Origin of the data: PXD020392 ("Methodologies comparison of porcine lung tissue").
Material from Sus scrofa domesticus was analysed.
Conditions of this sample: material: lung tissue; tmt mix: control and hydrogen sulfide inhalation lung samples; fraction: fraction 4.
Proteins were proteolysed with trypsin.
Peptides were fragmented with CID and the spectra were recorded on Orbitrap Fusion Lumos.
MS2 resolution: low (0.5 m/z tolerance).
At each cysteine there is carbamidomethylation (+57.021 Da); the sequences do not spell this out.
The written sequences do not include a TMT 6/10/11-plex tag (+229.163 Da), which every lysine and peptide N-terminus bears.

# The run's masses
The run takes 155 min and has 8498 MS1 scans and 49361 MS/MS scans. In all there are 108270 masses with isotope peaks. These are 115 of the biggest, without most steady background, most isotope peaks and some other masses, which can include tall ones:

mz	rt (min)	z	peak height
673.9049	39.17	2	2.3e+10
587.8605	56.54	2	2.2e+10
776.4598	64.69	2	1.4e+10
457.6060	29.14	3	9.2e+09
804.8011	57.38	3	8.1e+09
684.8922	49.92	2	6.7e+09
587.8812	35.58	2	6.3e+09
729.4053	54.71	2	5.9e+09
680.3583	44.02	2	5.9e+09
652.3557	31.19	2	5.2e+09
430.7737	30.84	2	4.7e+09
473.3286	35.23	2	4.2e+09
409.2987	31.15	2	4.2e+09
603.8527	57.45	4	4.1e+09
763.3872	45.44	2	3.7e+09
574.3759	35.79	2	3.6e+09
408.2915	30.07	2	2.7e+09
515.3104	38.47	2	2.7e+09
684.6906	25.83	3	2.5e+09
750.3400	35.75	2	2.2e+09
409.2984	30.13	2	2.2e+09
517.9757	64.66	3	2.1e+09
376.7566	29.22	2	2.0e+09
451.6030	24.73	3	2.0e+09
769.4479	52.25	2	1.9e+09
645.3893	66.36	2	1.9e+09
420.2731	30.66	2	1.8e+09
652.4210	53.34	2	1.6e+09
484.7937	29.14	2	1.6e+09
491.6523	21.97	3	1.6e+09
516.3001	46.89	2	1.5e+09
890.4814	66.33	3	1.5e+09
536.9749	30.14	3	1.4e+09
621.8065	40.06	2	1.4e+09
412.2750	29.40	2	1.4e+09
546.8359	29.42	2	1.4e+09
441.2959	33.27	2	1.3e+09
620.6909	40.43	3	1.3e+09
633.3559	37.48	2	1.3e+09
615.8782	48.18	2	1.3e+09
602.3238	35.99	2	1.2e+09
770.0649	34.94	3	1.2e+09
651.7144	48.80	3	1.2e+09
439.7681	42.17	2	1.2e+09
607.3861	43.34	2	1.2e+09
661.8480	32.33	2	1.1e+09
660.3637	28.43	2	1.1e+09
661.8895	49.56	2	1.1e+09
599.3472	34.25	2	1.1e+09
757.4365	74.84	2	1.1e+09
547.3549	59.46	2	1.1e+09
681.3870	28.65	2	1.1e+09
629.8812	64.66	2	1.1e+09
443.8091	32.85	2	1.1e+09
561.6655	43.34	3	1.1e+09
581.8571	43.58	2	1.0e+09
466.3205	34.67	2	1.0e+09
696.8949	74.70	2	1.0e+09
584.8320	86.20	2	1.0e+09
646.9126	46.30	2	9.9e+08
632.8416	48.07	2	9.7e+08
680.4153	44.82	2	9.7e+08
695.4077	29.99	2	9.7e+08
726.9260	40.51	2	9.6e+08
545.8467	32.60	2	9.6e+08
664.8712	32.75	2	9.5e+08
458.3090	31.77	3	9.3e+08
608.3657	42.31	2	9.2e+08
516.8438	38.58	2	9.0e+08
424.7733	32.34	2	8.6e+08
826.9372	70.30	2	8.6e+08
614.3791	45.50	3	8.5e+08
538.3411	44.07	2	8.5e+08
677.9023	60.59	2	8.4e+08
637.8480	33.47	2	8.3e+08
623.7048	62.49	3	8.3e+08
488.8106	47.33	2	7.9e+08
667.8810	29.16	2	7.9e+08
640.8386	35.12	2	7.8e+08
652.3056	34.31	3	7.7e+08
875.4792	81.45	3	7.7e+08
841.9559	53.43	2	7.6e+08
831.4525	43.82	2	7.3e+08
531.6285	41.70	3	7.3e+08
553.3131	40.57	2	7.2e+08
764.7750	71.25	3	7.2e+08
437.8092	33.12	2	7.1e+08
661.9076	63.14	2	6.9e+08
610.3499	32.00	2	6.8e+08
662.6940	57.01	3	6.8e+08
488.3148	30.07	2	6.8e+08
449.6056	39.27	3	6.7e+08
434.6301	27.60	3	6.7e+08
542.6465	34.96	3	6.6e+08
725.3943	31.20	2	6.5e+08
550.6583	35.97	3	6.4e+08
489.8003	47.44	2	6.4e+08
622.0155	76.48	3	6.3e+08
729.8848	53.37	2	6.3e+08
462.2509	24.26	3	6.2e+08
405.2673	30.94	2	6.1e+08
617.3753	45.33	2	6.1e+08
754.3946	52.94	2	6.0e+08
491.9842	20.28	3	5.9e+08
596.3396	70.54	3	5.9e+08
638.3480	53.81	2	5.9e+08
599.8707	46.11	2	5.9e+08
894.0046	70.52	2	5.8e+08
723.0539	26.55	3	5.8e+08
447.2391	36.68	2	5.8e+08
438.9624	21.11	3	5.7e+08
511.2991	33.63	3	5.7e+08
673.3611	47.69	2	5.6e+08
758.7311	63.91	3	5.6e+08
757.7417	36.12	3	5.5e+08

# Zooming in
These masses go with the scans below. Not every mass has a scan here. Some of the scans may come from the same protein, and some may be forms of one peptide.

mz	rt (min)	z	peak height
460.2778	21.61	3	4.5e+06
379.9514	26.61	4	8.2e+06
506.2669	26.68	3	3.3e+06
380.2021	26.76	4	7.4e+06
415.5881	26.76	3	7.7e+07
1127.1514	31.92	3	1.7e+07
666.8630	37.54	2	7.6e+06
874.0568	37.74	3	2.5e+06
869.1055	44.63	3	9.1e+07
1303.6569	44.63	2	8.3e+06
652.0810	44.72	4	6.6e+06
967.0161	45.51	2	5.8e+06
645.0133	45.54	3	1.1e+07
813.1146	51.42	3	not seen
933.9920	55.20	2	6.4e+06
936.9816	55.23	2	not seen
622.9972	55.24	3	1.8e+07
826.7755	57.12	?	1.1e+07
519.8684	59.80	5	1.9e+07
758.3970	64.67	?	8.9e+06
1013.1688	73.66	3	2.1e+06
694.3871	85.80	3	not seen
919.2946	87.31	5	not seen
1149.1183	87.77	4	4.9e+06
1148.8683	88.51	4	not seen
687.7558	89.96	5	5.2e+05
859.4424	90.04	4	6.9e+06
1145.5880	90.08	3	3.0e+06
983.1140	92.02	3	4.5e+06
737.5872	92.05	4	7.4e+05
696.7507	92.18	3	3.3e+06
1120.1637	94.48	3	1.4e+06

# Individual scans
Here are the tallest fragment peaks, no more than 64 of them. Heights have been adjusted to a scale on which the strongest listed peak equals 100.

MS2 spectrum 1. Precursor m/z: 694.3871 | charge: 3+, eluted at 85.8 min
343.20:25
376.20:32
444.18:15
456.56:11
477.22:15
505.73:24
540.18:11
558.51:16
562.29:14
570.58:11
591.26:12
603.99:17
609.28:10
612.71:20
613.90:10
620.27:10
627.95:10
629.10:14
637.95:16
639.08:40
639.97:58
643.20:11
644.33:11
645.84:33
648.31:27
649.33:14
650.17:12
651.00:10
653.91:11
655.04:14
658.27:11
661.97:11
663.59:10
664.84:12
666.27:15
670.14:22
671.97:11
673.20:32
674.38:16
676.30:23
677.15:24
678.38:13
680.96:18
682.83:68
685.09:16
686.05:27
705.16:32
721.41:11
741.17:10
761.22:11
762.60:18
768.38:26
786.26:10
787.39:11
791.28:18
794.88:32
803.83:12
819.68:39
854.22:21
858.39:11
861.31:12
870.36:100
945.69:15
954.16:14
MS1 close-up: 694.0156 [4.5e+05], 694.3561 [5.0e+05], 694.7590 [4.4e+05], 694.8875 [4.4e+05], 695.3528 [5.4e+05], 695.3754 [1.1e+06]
Best candidate: EPDVQLVLTALDGGTPAR [probable, 90%]
Source protein: Protocadherin gamma-C3 (A0A8D1C3F9)
Fragment matches:
mz,ion
343.20,y_3 +PAR
444.18,y_4 +T
673.20,y_7 +DGG
786.26,y_8 +L
670.14,b_4
648.31,b_10(2+)
705.16,b_11(2+) +L
762.60,b_12(2+) +D
819.68,b_14(2+) +GG
870.36,b_15(2+) +T
954.16,b_17(2+) +PA
674.38,y_7+i

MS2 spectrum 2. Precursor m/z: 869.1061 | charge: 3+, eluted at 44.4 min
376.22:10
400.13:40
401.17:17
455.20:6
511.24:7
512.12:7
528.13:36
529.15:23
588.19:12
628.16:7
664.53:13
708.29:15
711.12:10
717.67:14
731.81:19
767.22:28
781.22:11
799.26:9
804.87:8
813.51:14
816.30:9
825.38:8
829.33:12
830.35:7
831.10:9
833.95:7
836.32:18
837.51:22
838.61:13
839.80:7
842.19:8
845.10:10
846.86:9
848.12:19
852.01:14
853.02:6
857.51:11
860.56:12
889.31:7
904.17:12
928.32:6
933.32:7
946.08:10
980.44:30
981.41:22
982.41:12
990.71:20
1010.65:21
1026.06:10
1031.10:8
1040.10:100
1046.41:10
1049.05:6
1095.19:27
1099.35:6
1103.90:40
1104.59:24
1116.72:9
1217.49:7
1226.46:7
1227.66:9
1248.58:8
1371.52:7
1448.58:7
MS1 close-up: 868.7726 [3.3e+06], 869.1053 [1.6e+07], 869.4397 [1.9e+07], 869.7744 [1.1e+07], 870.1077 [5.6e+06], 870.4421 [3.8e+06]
Best candidate: GPAGPVQGSPGLAETEEGDVQPQR [probable, 90%]
Source protein: Lymphocyte-specific protein 1 (LSP1, A0A0B8S055)
Fragment matches:
mz,ion
400.13,y_3 +PQR
528.13,y_4 +Q
799.26,y_7 +GDV
928.32,y_8 +E
813.51,y_15(2+)
455.20,b_3 +GPA
708.29,b_6 +GPV
836.32,b_7 +Q
980.44,b_9 +GS
904.17,b_17(2+)
1103.90,b_21(2+)
511.24,y_4-NH3
781.22,y_7-H2O
981.41,b_9+i

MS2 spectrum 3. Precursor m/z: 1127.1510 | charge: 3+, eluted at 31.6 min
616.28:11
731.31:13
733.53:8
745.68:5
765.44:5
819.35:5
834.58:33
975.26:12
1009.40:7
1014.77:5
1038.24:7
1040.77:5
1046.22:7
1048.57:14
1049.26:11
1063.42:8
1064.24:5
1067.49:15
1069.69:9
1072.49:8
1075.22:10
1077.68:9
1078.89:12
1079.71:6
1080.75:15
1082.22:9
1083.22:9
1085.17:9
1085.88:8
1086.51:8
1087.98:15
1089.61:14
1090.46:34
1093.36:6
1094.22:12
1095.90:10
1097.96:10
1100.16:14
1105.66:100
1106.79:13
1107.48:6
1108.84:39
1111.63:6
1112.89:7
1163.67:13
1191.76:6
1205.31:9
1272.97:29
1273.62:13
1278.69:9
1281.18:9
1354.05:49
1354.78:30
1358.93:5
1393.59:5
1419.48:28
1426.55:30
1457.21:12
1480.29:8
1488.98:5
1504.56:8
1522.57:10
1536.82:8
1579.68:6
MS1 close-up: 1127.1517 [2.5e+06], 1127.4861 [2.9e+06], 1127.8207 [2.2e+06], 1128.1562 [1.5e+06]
Best candidate: not identified

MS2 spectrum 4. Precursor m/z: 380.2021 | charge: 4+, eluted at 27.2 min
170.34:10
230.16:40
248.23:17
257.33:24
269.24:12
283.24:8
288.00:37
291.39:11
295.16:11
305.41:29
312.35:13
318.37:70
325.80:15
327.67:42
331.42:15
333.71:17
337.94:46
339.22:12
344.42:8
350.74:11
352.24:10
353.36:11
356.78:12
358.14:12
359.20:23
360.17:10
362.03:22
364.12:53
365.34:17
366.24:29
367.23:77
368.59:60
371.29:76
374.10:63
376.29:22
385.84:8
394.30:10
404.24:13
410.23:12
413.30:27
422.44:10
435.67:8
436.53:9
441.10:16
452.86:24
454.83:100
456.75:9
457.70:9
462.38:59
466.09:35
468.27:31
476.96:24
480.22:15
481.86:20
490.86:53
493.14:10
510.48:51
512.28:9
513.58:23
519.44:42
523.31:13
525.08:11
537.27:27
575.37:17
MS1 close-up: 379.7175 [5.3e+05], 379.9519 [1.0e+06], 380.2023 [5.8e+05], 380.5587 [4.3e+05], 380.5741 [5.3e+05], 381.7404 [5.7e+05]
Best candidate: HLEFSHAQYR with an M+1 precursor [probable, 90%]
Source protein: N-acetylneuraminate-9-phosphate synthase (NANS, A0A4X1U234)
Fragment matches:
mz,ion
466.09,y_3 +QYR
537.27,y_4 +A
454.83,y_7(2+) +FSH
519.44,y_8(2+) +E
367.23,b_1 +H
480.22,b_2 +L
422.44,b_5(2+) +EFS
490.86,b_6(2+) +H
327.67,b_6(3+)
339.22,a_1
337.94,y_2 or y_5(2+)

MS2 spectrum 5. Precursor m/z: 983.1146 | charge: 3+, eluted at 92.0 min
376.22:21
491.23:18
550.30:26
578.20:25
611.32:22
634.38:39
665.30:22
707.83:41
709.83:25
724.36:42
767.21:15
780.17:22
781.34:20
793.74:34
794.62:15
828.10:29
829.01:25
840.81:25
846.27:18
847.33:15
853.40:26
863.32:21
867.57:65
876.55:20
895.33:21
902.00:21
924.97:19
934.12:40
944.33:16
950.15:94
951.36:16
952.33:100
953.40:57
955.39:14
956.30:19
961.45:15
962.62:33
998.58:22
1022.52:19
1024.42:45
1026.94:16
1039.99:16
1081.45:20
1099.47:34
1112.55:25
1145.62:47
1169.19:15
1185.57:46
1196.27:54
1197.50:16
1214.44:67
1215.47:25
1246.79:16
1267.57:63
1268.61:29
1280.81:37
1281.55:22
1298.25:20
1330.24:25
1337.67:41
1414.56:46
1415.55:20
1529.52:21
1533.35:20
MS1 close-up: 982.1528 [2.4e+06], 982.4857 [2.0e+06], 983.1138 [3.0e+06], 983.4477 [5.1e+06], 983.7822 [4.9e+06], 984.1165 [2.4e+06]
Best candidate: AYFLGGDAGDAFDGFDFGDDSSDK [confident, 99%]
Source protein: Fibrinogen gamma chain (FGG, A0A8D1JIK3)
Fragment matches:
mz,ion
376.22,y_1 +K
491.23,y_2 +D
578.20,y_3 +S
665.30,y_4 +S
780.17,y_5 +D
895.33,y_6 +D
952.33,y_7 +G
1099.47,y_8 +F
550.30,y_8(2+)
1214.44,y_9 +D
709.83,y_11(2+) +GF
767.21,y_12(2+) +D
840.81,y_13(2+) +F
876.55,y_14(2+) +A
934.12,y_15(2+) +D
962.62,y_16(2+) +G
1112.55,y_20(2+)
1169.19,y_21(2+) +L
611.32,b_3 +AYF
724.36,b_4 +L
1024.42,b_8
1081.45,b_9 +G
1267.57,b_11 +DA
634.38,b_11(2+)
1414.56,b_12 +F
707.83,b_12(2+)
1529.52,b_13 +D
793.74,b_14(2+) +G
867.57,b_15(2+) +F
998.58,b_17(2+) +DF
1026.94,b_18(2+) +G
1185.57,b_21(2+) +DDS
924.97,b_16(2+) or y_15-H2O(2+)
1215.47,y_9+i
1268.61,b_11+i
1415.55,b_12+i

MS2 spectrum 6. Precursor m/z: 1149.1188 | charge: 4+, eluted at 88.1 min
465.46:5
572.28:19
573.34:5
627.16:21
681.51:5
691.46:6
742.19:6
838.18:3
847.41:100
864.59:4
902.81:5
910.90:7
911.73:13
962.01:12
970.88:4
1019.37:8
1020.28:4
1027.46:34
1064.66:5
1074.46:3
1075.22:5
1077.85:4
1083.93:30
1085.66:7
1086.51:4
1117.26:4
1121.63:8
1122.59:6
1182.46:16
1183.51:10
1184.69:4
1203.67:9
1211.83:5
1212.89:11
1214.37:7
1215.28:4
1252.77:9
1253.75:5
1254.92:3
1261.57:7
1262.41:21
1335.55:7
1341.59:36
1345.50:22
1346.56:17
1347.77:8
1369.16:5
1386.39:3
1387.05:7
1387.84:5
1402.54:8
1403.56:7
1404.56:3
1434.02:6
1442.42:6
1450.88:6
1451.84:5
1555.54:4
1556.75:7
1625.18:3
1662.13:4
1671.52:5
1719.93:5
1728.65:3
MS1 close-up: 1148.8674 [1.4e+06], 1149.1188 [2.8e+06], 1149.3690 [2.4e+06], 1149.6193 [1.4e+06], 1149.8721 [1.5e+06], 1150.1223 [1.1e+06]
Best candidate: YYPTAEEVYGPEVETIVQEEDTQPLTEPIIKPVK with an M+1 precursor [likely, 80%]; else YYPTAEEVYGPEVETIVQEEDTQ(+0.98)PLTEPIIKPVK [unlikely, 5%]; else anything else [unlikely, 15%]
Source protein: 116 kDa U5 small nuclear ribonucleoprotein component (A0A8D0UQA7)
Fragment matches, taking the likeliest candidate:
mz,ion
572.28,y_3 +PVK
1252.77,y_7
627.16,y_7(2+)
691.46,y_8(2+) +E
847.41,y_11(2+) +PLT
962.01,y_13(2+) +TQ
1019.37,y_14(2+) +D
1261.57,y_18(2+)
1182.46,b_8
1345.50,b_9 +Y
1402.54,b_10 +G
1085.66,b_17(2+)
1203.67,y_17-NH3(2+) or y_17-H2O(2+)
573.34,y_3+i
1183.51,b_8+i
1253.75,y_7+i
1346.56,b_9+i
1403.56,b_10+i

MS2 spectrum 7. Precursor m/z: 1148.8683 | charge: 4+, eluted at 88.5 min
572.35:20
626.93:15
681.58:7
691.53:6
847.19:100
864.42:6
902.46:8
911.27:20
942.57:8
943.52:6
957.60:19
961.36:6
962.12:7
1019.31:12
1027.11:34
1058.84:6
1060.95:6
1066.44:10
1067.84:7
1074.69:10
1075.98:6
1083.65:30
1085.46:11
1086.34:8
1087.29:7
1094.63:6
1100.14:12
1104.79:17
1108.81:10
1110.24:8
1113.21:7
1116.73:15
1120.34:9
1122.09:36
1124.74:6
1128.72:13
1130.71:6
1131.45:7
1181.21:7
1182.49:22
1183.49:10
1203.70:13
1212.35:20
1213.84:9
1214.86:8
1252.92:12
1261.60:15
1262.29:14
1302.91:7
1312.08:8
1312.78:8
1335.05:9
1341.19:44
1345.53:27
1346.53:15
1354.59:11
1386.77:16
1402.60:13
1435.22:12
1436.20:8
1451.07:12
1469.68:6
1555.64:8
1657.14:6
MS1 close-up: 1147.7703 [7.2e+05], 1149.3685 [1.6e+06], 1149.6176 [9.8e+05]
Best candidate: YYPTAEEVYGPEVETIVQEEDTQPLTEPIIKPVK [probable, 90%]
Source protein: 116 kDa U5 small nuclear ribonucleoprotein component (A0A8D0UQA7)
Fragment matches:
mz,ion
572.35,y_3 +PVK
1252.92,y_7
626.93,y_7(2+)
691.53,y_8(2+) +E
847.19,y_11(2+) +PLT
911.27,y_12(2+) +Q
1019.31,y_14(2+) +DT
1212.35,y_17(2+) +QEE
1261.60,y_18(2+) +V
1182.49,b_8
1345.53,b_9 +Y
1402.60,b_10 +G
1085.46,b_17(2+)
1386.77,b_22(2+)
1451.07,b_23(2+) +Q
1555.64,b_25(2+) +PL
1213.84,y_28(3+) or b_19(2+)
1183.49,b_8+i
1346.53,b_9+i

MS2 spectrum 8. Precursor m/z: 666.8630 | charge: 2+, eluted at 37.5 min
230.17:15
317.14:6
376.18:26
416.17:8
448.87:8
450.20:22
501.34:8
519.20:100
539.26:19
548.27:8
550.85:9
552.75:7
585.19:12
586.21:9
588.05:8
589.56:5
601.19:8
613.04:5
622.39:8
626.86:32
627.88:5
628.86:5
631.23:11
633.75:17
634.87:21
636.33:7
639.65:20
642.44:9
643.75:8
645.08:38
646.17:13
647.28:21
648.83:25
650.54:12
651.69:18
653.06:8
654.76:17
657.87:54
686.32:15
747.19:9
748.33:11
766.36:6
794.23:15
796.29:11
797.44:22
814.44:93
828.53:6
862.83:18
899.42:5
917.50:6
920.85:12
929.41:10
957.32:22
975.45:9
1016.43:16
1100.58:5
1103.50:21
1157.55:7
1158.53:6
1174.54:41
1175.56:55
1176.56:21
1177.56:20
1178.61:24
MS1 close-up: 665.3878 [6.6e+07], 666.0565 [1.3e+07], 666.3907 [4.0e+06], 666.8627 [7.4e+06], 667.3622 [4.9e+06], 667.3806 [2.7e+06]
Best candidate: SSDQFYK [confident, 99%]
Source protein: B-cell scaffold protein with ankyrin repeats (BANK1, A0A4X1UHS6)
Fragment matches:
mz,ion
539.26,y_2 +YK
686.32,y_3 +F
814.44,y_4 +Q
929.41,y_5 +D
1016.43,y_6 +S
317.14,b_1 +S
519.20,b_3 +SD
647.28,b_4 +Q
794.23,b_5 +F
957.32,b_6 +Y
766.36,a_5
376.18,y_1 or a_2
657.87,parent-H2O(2+)

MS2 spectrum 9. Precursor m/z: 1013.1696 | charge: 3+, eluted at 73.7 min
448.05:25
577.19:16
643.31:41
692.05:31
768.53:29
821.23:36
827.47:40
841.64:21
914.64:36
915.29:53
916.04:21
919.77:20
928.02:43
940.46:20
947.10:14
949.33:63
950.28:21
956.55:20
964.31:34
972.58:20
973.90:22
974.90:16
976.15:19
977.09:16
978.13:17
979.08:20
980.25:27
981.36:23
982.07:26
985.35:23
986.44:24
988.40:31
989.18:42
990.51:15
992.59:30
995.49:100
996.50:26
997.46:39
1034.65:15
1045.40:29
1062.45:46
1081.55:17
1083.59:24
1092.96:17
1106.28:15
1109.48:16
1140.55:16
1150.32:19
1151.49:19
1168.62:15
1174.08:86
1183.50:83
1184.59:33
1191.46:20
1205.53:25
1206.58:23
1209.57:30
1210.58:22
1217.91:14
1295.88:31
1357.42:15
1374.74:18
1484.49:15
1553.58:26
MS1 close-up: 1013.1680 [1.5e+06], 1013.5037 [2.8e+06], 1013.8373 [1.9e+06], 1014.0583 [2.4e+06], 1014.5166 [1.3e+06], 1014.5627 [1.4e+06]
Best candidate: ALTQPSPASTPSSVQFFLQEDEGTDR [confident, 99%]
Source protein: Anion exchange protein (SLC4A2, A0A8D0VFW3)
Fragment matches:
mz,ion
448.05,y_4
577.19,y_5 +E
692.05,y_6 +D
821.23,y_7 +E
949.33,y_8 +Q
1062.45,y_9 +L
1209.57,y_10 +F
1484.49,y_12 +QF
928.02,y_16(2+)
1106.28,y_20(2+)
643.31,b_4
827.47,b_6 +PS
995.49,b_8 +PA
1183.50,b_10 +ST
1553.58,b_14
841.64,b_15(2+) +Q
915.29,b_16(2+) +F
988.40,b_17(2+) +F
1109.48,b_19(2+) +LQ
1174.08,b_20(2+) +E
1295.88,b_22(2+) +DE
1374.74,b_24(2+) +GT
1191.46,y_10-H2O
1140.55,y_21-H2O(2+)
768.53,b_14-H2O(2+)
1045.40,y_9-NH3 or b_18(2+)
950.28,y_8+i
996.50,b_8+i
1184.59,b_10+i
1210.58,y_10+i

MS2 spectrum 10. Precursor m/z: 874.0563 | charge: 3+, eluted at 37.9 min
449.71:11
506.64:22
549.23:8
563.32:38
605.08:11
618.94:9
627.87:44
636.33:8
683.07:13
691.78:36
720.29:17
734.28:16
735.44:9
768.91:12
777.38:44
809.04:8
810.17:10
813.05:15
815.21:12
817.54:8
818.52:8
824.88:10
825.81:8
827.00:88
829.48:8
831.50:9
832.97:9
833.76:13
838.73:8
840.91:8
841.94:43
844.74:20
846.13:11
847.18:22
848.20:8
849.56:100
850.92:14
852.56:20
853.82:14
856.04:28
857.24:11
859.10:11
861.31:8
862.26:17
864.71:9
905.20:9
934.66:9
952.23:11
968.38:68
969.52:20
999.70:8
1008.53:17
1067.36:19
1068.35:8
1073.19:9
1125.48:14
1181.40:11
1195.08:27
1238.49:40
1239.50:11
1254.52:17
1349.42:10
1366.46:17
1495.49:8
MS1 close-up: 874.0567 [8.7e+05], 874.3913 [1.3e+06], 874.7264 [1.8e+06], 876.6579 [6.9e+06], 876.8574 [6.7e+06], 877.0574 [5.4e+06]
Best candidate: AESHEDNLEQGNVSFEEEDGR [confident, 99%]
Source protein: Radial spoke head 1 homolog (A0A480ZZF7)
Fragment matches:
mz,ion
605.08,y_5
734.28,y_6 +E
968.38,y_8 +SF
1067.36,y_9 +V
1181.40,y_10 +N
1238.49,y_11 +G
1366.46,y_12 +Q
1495.49,y_13 +E
449.71,b_6(2+)
506.64,b_7(2+) +N
1125.48,b_8 +L
563.32,b_8(2+)
1254.52,b_9 +E
627.87,b_9(2+)
691.78,b_10(2+) +Q
720.29,b_11(2+) +G
777.38,b_12(2+) +N
827.00,b_13(2+) +V
1008.53,b_16(2+) +SFE
1073.19,b_17(2+) +E
1195.08,b_19(2+) +ED
636.33,b_4-H2O
861.31,b_14-H2O(2+)
735.44,y_6+i
969.52,y_8+i
1068.35,y_9+i
1239.50,y_11+i

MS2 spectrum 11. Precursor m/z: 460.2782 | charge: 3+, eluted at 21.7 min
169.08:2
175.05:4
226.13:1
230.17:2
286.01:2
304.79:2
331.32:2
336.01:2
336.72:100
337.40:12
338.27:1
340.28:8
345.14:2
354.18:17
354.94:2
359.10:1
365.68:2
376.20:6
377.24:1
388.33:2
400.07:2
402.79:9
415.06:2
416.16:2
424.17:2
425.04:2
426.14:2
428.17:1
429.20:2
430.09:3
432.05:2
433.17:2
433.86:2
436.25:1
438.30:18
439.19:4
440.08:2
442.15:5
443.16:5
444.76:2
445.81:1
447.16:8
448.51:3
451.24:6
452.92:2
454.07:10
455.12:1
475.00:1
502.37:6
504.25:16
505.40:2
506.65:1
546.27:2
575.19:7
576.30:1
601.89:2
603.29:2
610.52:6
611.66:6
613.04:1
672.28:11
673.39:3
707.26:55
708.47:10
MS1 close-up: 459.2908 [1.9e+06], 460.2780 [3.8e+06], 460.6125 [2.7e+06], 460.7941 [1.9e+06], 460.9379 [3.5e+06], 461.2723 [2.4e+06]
Best candidate: HSPGVPAGAK [confident, 99%]
Source protein: Golgin A2 (GOLGA2, A0A0B8S078)
Fragment matches:
mz,ion
376.20,y_1 +K
447.16,y_2 +A
504.25,y_3 +G
575.19,y_4 +A
672.28,y_5 +P
336.72,y_5(2+)
454.07,b_2 +HS
707.26,b_5 +PGV
354.18,b_5(2+)
402.79,b_6(2+) +P
438.30,b_7(2+) +A
377.24,y_1+i
455.12,b_2+i
505.40,y_3+i
576.30,y_4+i
673.39,y_5+i

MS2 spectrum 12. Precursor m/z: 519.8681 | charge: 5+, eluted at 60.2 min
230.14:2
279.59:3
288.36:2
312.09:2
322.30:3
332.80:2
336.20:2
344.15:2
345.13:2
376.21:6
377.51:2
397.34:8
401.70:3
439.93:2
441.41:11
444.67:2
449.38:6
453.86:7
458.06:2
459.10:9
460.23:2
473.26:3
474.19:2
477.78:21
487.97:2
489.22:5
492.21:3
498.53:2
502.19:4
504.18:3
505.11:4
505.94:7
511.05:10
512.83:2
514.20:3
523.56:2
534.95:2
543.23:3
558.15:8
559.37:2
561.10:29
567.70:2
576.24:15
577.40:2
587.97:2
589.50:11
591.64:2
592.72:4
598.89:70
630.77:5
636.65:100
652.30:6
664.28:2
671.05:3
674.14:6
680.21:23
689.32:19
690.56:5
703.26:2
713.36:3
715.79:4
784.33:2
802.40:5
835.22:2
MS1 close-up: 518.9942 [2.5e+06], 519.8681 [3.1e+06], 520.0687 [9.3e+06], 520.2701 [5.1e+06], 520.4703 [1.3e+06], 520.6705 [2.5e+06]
Best candidate: SGDSLLLLHHGDFSAEEVFHR [confident, 99%]
Source protein: Transmembrane protein 43 (TMEM43, A0A481D3P3)
Fragment matches:
mz,ion
312.09,y_2 +HR
459.10,y_3 +F
715.79,y_12(2+)
477.78,y_12(3+)
598.89,y_15(3+) +LLH
636.65,y_16(3+) +L
489.22,b_3 +SGD
576.24,b_4 +S
689.32,b_5 +L
802.40,b_6 +L
558.15,y_4 or b_4-H2O
561.10,y_14(3+) or y_9(2+)
680.21,b_11(2+) or b_17(3+)
460.23,y_3+i
577.40,b_4+i

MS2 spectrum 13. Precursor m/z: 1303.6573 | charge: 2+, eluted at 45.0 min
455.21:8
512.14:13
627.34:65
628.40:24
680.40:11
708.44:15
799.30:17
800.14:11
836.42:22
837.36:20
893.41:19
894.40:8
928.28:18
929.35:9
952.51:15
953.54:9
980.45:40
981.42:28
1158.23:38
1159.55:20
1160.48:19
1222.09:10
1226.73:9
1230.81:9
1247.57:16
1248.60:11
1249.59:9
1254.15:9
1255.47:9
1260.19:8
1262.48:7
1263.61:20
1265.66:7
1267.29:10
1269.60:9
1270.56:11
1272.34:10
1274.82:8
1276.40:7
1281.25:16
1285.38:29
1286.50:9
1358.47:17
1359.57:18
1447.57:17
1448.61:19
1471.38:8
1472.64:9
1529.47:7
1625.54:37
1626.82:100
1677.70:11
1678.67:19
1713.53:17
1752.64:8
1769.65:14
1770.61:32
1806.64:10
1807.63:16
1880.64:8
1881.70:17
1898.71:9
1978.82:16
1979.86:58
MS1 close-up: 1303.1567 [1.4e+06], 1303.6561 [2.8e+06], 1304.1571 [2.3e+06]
Best candidate: GPAGPVQGSPGLAETEEGDVQPQR with an M+1 precursor [probable, 90%]; else GPAGPVQGSPGLAETEEGDVQPQ(+0.98)R [unlikely, 5%]
Source protein: Lymphocyte-specific protein 1 (LSP1, A0A0B8S055)
Fragment matches, taking the likeliest candidate:
mz,ion
627.34,y_5
799.30,y_7 +GD
928.28,y_8 +E
1158.23,y_10 +TE
1358.47,y_12 +AE
1471.38,y_13 +L
1625.54,y_15 +PG
1769.65,y_17 +GS
455.21,b_3 +GPA
512.14,b_4 +G
708.44,b_6 +PV
836.42,b_7 +Q
893.41,b_8 +G
980.45,b_9 +S
1247.57,b_12 +PGL
1447.57,b_14 +AE
1677.70,b_16 +TE
1806.64,b_17 +E
1978.82,b_19 +GD
1270.56,y_11-NH3
1752.64,y_17-NH3
1979.86,y_19-NH3
680.40,a_6
952.51,a_9
628.40,y_5+i
800.14,y_7+i
894.40,b_8+i
929.35,y_8+i
981.42,b_9+i
1248.60,b_12+i
1359.57,y_12+i

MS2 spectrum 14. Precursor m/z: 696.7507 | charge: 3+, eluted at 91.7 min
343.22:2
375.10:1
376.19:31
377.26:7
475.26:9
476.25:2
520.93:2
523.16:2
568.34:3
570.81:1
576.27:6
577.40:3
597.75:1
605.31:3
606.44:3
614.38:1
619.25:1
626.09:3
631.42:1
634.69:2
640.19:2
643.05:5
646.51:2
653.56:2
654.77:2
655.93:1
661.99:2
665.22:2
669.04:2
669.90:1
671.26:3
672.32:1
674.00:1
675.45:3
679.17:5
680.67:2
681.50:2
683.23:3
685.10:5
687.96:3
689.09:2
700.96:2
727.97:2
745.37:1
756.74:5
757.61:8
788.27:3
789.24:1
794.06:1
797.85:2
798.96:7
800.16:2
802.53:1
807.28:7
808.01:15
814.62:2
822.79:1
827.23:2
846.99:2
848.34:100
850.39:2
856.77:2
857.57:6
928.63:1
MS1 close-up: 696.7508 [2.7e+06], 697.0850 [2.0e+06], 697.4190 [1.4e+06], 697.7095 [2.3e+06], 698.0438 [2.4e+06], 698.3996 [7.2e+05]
Best candidate: IPEGTVLTLDMLTVK [probable, 90%]
Source protein: N-acetylneuraminate-9-phosphate synthase (NANS, A0A4X1U234)
Fragment matches:
mz,ion
376.19,y_1 +K
475.26,y_2 +V
576.27,y_3 +T
343.22,b_1 +I
848.34,b_14-H2O(2+)
377.26,y_1+i
476.25,y_2+i

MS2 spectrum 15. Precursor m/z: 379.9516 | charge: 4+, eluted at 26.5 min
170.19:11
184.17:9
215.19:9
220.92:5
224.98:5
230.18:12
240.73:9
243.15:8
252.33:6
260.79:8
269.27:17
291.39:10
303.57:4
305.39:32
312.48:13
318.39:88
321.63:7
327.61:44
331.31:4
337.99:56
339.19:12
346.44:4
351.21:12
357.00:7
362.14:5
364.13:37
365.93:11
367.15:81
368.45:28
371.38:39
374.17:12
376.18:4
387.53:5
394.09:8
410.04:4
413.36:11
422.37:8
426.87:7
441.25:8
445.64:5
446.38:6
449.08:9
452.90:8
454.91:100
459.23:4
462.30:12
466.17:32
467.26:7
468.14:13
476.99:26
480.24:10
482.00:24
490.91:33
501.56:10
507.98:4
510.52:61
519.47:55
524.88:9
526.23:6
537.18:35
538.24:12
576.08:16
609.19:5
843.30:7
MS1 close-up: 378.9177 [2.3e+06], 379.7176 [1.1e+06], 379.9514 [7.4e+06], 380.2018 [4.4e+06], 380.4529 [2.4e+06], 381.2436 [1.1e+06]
Best candidate: HLEFSHAQYR [confident, 99%]
Source protein: N-acetylneuraminate-9-phosphate synthase (NANS, A0A4X1U234)
Fragment matches:
mz,ion
466.17,y_3 +QYR
537.18,y_4 +A
269.27,y_4(2+)
454.91,y_7(2+) +FSH
519.47,y_8(2+) +E
576.08,y_9(2+) +L
367.15,b_1 +H
184.17,b_1(2+)
480.24,b_2 +L
240.73,b_2(2+)
609.19,b_3 +E
305.39,b_3(2+)
843.30,b_5 +FS
422.37,b_5(2+)
490.91,b_6(2+) +H
327.61,b_6(3+)
526.23,b_7(2+) +A
449.08,y_3-NH3
462.30,b_2-H2O
413.36,b_5-H2O(2+)
337.99,y_2 or y_5(2+)
467.26,y_3+i
538.24,y_4+i

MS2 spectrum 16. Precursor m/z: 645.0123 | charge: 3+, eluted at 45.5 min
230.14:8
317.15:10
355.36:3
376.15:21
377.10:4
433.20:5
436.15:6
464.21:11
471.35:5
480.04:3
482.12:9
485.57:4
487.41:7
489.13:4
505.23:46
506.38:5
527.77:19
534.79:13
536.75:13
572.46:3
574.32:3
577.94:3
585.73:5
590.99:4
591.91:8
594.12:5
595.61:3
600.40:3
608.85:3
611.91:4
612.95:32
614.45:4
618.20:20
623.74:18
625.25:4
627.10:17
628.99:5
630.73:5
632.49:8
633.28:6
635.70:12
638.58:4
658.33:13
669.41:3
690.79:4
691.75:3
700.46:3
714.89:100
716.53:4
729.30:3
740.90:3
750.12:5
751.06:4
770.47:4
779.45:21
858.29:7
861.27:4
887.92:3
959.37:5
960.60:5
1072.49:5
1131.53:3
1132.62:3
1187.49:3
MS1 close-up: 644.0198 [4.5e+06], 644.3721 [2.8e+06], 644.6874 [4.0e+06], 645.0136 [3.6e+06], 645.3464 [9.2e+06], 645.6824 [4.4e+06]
Best candidate: QENQETLDQLEK [confident, 99%]
Source protein: Golgin A2 (GOLGA2, A0A0B8S078)
Fragment matches:
mz,ion
376.15,y_1 +K
505.23,y_2 +E
618.20,y_3 +L
858.29,b_5
959.37,b_6 +T
1072.49,b_7 +L
536.75,b_7(2+)
1187.49,b_8 +D
658.33,b_9(2+) +Q
714.89,b_10(2+) +L
527.77,b_7-H2O(2+)
779.45,b_11(2+) or y_11-H2O(2+)
377.10,y_1+i
506.38,y_2+i

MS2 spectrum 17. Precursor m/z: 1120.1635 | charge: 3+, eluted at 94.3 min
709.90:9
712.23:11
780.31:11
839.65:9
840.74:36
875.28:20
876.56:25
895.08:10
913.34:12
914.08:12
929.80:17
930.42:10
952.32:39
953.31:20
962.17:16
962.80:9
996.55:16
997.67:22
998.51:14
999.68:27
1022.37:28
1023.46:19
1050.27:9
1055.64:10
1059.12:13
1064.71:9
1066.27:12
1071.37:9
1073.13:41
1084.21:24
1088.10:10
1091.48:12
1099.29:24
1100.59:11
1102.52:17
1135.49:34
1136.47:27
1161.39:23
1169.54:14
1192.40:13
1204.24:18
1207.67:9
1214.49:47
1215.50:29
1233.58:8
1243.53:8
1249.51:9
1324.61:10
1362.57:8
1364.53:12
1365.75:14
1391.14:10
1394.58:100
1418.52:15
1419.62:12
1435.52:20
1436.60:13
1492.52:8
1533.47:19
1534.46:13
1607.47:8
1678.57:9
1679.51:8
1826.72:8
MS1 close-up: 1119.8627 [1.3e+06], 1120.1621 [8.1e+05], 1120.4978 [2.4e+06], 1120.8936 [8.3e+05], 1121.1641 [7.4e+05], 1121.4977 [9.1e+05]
Compared with scan 5, the neutral mass is about 411.15 Da heavier. Shared peaks include that scan's y_5, y_7, y_8, y_9, y_11(2+), y_13(2+), y_14(2+) and y_16(2+). Shifted by that mass: scan 5's b_3 to 1022.37 (b_6 here), b_4 to 1135.49 (b_7 here), b_8 to 1435.52 (b_11 here), b_9 to 1492.52 (b_12 here), b_11 to 1678.57 (b_14 here).
Best candidate: M(+15.99)TYAYFLGGDAGDAFDGFDFGDDSSDK [confident, 99%]
Source protein: Fibrinogen gamma chain (FGG, A0A8D1JIK3)
Fragment matches:
mz,ion
780.31,y_5
952.32,y_7 +GD
1099.29,y_8 +F
1214.49,y_9 +D
1418.52,y_11 +GF
709.90,y_11(2+)
1533.47,y_12 +D
840.74,y_13(2+) +F
876.56,y_14(2+) +A
962.80,y_16(2+) +GD
997.67,y_17(2+) +A
1055.64,y_18(2+) +D
712.23,b_4
875.28,b_5 +Y
1022.37,b_6 +F
1135.49,b_7 +L
1192.40,b_8 +G
1249.51,b_9 +G
1364.53,b_10 +D
1435.52,b_11 +A
1492.52,b_12 +G
1678.57,b_14 +DA
913.34,b_15(2+) +F
1073.13,b_18(2+) +DGF
1204.24,b_20(2+) +DF
1391.14,b_24(2+)
1233.58,y_22-H2O(2+)
953.31,y_7+i
1023.46,b_6+i
1136.47,b_7+i
1215.50,y_9+i
1419.62,y_11+i
1436.60,b_11+i
1534.46,y_12+i
1679.51,b_14+i

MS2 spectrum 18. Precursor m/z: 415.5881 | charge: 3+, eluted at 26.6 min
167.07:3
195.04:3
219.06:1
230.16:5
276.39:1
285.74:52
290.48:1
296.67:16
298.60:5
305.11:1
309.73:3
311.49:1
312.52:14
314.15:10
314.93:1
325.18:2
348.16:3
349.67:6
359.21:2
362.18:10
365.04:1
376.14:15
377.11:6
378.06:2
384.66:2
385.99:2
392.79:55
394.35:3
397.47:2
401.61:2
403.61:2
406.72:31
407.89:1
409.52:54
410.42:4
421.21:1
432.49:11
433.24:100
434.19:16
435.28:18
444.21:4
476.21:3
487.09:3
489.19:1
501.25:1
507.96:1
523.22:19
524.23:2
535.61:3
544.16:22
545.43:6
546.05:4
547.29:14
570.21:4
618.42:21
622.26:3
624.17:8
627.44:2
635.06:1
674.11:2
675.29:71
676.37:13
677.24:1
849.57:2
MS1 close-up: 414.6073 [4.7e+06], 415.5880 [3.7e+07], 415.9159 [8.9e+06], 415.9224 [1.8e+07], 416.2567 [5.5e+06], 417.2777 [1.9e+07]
Best candidate: FVAAGHGK [confident, 99%]
Source protein: Lymphocyte-specific protein 1 (LSP1, A0A0B8S055)
Fragment matches:
mz,ion
376.14,y_1 +K
433.24,y_2 +G
570.21,y_3 +H
285.74,y_3(2+)
627.44,y_4 +G
314.15,y_4(2+)
349.67,y_5(2+) +A
476.21,b_2 +FV
547.29,b_3 +A
618.42,b_4 +A
309.73,b_4(2+)
675.29,b_5 +G
406.72,b_6(2+) +H
409.52,parent-H2O(3+)
434.19,y_2+i
676.37,b_5+i

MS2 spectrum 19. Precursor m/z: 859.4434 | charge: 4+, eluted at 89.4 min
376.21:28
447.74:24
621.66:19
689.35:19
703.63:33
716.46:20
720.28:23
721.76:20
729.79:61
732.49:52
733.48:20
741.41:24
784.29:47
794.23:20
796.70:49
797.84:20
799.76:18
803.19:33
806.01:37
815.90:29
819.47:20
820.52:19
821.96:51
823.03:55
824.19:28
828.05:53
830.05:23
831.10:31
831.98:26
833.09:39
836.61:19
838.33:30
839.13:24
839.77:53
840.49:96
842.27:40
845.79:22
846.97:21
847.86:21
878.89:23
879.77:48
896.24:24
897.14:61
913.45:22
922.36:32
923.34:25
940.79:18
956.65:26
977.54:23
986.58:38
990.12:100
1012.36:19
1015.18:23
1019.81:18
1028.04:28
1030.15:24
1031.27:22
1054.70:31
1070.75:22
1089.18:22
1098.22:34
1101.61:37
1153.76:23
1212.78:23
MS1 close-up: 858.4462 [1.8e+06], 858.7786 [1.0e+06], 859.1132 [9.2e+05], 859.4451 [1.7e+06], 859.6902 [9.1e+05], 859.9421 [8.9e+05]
Best candidate: LHSMLTVTESEWLSQSVFTCQVEHK [confident, 99%]
Source protein: Ig mu chain C region (A0A8D0SB03)
Fragment matches:
mz,ion
376.21,y_1 +K
741.41,y_4 +VEH
796.70,y_11(2+)
839.77,y_12(2+) +S
1212.78,y_18(2+)
621.66,b_9(2+)
878.89,b_13(2+)
922.36,b_14(2+) +S
986.58,b_15(2+) +Q
1030.15,b_16(2+) +S
977.54,b_15-H2O(2+)
1070.75,b_17-H2O(2+)
732.49,y_10(2+) or y_16(3+)
913.45,y_21(3+) or b_14-H2O(2+)

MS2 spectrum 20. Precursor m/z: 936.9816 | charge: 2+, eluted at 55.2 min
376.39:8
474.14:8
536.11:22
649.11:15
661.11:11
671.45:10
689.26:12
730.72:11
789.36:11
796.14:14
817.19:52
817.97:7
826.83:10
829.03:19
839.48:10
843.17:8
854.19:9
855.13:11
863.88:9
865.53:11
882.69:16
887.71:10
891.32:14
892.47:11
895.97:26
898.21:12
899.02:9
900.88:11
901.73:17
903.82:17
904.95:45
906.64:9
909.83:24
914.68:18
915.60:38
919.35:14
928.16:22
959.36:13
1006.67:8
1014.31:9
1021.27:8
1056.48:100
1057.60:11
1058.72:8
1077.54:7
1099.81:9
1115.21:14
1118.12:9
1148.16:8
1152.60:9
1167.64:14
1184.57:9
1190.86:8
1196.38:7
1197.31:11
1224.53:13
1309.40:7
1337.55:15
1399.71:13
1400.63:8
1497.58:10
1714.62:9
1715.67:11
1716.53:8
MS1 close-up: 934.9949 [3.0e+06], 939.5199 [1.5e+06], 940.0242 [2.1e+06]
Best candidate: DESQQPYFLCK [confident, 99%]
Source protein: CD93 (CD93, M5DFC0)
Fragment matches:
mz,ion
376.39,y_1 +K
536.11,y_2 +C
649.11,y_3 +L
796.14,y_4 +F
959.36,y_5 +Y
1056.48,y_6 +P
1184.57,y_7 +Q
1399.71,y_9 +SQ
474.14,b_2 +DE
689.26,b_4 +SQ
817.19,b_5 +Q
1077.54,b_7 +PY
1224.53,b_8 +F
1337.55,b_9 +L
1497.58,b_10 +C
661.11,a_4
1196.38,a_8
1309.40,a_9
928.16,parent-H2O(2+)
1057.60,y_6+i
1400.63,y_9+i

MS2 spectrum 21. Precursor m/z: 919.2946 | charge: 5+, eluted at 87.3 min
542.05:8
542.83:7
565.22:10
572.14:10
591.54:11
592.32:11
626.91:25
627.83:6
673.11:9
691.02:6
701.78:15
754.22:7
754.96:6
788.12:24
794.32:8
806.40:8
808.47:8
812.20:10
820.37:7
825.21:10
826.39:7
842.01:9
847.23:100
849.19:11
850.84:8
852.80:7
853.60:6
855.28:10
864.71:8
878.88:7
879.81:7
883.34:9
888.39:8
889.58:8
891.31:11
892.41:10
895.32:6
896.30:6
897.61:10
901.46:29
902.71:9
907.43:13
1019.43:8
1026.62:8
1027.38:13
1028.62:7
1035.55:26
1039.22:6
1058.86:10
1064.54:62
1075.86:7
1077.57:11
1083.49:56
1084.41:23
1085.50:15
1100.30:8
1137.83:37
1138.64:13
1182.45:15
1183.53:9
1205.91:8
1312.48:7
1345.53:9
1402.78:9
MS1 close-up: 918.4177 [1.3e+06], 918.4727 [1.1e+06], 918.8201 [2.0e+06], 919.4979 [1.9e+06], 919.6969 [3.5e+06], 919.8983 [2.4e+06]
Same neutral mass as scan 7, in a different charge state. Recurring here: scan 7's b_8, b_9, y_3, y_7(2+) and y_11(2+).
Best candidate: YYPTAEEVYGPEVETIVQEEDTQPLTEPIIKPVK [probable, 90%]
Source protein: 116 kDa U5 small nuclear ribonucleoprotein component (A0A8D0UQA7)
Fragment matches:
mz,ion
572.14,y_3 +PVK
626.91,y_7(2+)
847.23,y_11(2+)
808.47,y_17(3+)
1064.54,y_24(3+)
754.22,b_4
825.21,b_5 +A
1182.45,b_8 +EEV
1345.53,b_9 +Y
1137.83,y_26(3+) or y_6-H2O
1183.53,b_8+i

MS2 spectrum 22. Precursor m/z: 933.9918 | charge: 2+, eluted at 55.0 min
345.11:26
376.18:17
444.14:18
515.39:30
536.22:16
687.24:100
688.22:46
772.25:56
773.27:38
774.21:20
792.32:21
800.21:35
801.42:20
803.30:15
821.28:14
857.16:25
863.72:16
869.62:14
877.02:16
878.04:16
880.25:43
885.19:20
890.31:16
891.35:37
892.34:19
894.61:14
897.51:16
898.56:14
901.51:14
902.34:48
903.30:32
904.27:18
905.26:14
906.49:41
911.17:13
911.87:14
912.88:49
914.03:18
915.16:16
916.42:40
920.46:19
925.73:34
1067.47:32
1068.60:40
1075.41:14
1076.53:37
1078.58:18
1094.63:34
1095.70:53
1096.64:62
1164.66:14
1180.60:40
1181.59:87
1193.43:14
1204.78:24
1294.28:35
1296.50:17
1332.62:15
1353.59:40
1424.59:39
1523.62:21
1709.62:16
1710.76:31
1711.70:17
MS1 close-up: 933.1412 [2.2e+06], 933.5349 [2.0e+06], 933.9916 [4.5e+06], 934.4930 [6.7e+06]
Best candidate: DVAGDIFQQQCK [confident, 99%]
Source protein: Glucose-6-phosphate 1-dehydrogenase (G6PD, A0A0B8RVW4)
Fragment matches:
mz,ion
376.18,y_1 +K
536.22,y_2 +C
792.32,y_4 +QQ
920.46,y_5 +Q
1067.47,y_6 +F
1180.60,y_7 +I
345.11,b_1 +D
444.14,b_2 +V
515.39,b_3 +A
687.24,b_5 +GD
800.21,b_6 +I
1075.41,b_8 +FQ
902.34,y_5-H2O
925.73,parent-NH3(2+)
688.22,b_5+i
903.30,y_5-H2O+i

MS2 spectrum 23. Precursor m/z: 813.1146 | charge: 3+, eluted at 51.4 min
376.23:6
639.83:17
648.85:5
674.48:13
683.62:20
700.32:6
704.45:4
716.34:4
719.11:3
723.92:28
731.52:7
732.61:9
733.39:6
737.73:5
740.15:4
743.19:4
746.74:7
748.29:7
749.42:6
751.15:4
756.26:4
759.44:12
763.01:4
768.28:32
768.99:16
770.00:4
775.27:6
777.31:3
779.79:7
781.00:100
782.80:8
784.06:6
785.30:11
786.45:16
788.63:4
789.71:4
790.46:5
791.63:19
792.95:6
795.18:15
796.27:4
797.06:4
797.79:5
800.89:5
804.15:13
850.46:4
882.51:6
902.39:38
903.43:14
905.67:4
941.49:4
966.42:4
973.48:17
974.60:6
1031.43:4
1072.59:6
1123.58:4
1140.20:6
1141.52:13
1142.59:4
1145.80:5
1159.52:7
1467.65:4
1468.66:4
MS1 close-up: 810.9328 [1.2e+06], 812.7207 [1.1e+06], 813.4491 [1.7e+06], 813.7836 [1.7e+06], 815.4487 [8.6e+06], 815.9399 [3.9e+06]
Best candidate: SLVVSPESIHSVAPENEGK [probable, 90%]
Source protein: Transmembrane protein 43 (TMEM43, A0A481D3P3)
Fragment matches:
mz,ion
376.23,y_1 +K
902.39,y_6
973.48,y_7 +A
1072.59,y_8 +V
1159.52,y_9 +S
648.85,y_10(2+) +H
905.67,y_15(2+)
941.49,b_7
1141.52,b_9 +SI
683.62,b_11(2+) +HS
732.61,b_12(2+) +V
768.28,b_13(2+) +A
1031.43,b_18(2+)
1123.58,b_9-H2O
674.48,b_11-H2O(2+)
723.92,b_12-H2O(2+)
759.44,b_13-H2O(2+)
639.83,b_10(2+) or y_10-H2O(2+)
903.43,y_6+i
974.60,y_7+i
1142.59,b_9+i

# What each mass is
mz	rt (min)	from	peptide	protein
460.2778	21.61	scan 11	HSPGVPAGAK	GOLGA2
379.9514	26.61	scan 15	HLEFSHAQYR	NANS
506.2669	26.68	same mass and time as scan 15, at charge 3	HLEFSHAQYR	NANS
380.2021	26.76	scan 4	HLEFSHAQYR with an M+1 precursor	NANS
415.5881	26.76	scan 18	FVAAGHGK	LSP1
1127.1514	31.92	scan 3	not assigned	-
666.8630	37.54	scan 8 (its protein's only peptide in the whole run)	SSDQFYK	BANK1 (rests on one peptide)
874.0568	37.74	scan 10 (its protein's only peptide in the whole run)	AESHEDNLEQGNVSFEEEDGR	Radial spoke head 1 homolog (A0A480ZZF7) (rests on one peptide)
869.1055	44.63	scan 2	GPAGPVQGSPGLAETEEGDVQPQR	LSP1
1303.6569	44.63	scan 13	GPAGPVQGSPGLAETEEGDVQPQR with an M+1 precursor	LSP1
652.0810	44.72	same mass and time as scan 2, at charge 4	GPAGPVQGSPGLAETEEGDVQPQR	LSP1
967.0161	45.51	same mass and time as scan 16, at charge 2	QENQETLDQLEK	GOLGA2
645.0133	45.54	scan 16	QENQETLDQLEK	GOLGA2
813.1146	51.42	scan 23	SLVVSPESIHSVAPENEGK	TMEM43
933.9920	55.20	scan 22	DVAGDIFQQQCK	G6PD
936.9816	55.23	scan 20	DESQQPYFLCK	CD93
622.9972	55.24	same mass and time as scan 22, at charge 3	DVAGDIFQQQCK	G6PD
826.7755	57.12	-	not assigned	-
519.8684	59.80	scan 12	SGDSLLLLHHGDFSAEEVFHR	TMEM43
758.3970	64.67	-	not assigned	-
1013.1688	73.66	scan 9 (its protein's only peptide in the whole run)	ALTQPSPASTPSSVQFFLQEDEGTDR	SLC4A2 (rests on one peptide)
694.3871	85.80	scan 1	EPDVQLVLTALDGGTPAR	Protocadherin gamma-C3 (A0A8D1C3F9)
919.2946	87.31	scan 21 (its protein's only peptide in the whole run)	YYPTAEEVYGPEVETIVQEEDTQPLTEPIIKPVK	116 kDa U5 small nuclear ribonucleoprotein component (A0A8D0UQA7) (rests on one peptide)
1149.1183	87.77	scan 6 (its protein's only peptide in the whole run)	YYPTAEEVYGPEVETIVQEEDTQPLTEPIIKPVK with an M+1 precursor (uncertain)	116 kDa U5 small nuclear ribonucleoprotein component (A0A8D0UQA7) (rests on one peptide)
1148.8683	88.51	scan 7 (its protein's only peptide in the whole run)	YYPTAEEVYGPEVETIVQEEDTQPLTEPIIKPVK	116 kDa U5 small nuclear ribonucleoprotein component (A0A8D0UQA7) (rests on one peptide)
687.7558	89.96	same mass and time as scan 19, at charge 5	LHSMLTVTESEWLSQSVFTCQVEHK	Ig mu chain C region (A0A8D0SB03)
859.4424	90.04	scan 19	LHSMLTVTESEWLSQSVFTCQVEHK	Ig mu chain C region (A0A8D0SB03)
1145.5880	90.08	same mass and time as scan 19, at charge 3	LHSMLTVTESEWLSQSVFTCQVEHK	Ig mu chain C region (A0A8D0SB03)
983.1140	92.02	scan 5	AYFLGGDAGDAFDGFDFGDDSSDK	FGG
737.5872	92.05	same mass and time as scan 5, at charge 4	AYFLGGDAGDAFDGFDFGDDSSDK	FGG
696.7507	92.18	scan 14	IPEGTVLTLDMLTVK	NANS
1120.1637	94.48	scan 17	M(+15.99)TYAYFLGGDAGDAFDGFDFGDDSSDK	FGG

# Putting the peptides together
- Scans 2, 13 and 18: 2 peptides of Lymphocyte-specific protein 1 (LSP1, A0A0B8S055). These scans cover residues 161-184 and 334-341 of its 353 residues.
- Scans 4, 14 and 15: 2 peptides of N-acetylneuraminate-9-phosphate synthase (NANS, A0A4X1U234). These scans cover residues 87-96 and 301-315 of its 359 residues.
- Scans 5 and 17: 2 peptides of Fibrinogen gamma chain (FGG, A0A8D1JIK3). These scans cover residues 303-329 of its 454 residues.
- Scans 11 and 16: 2 peptides of Golgin A2 (GOLGA2, A0A0B8S078). These scans cover residues 35-44 and 192-203 of its 1005 residues.
- Scans 12 and 23: 2 peptides of Transmembrane protein 43 (TMEM43, A0A481D3P3). These scans cover residues 69-87 and 279-299 of its 400 residues.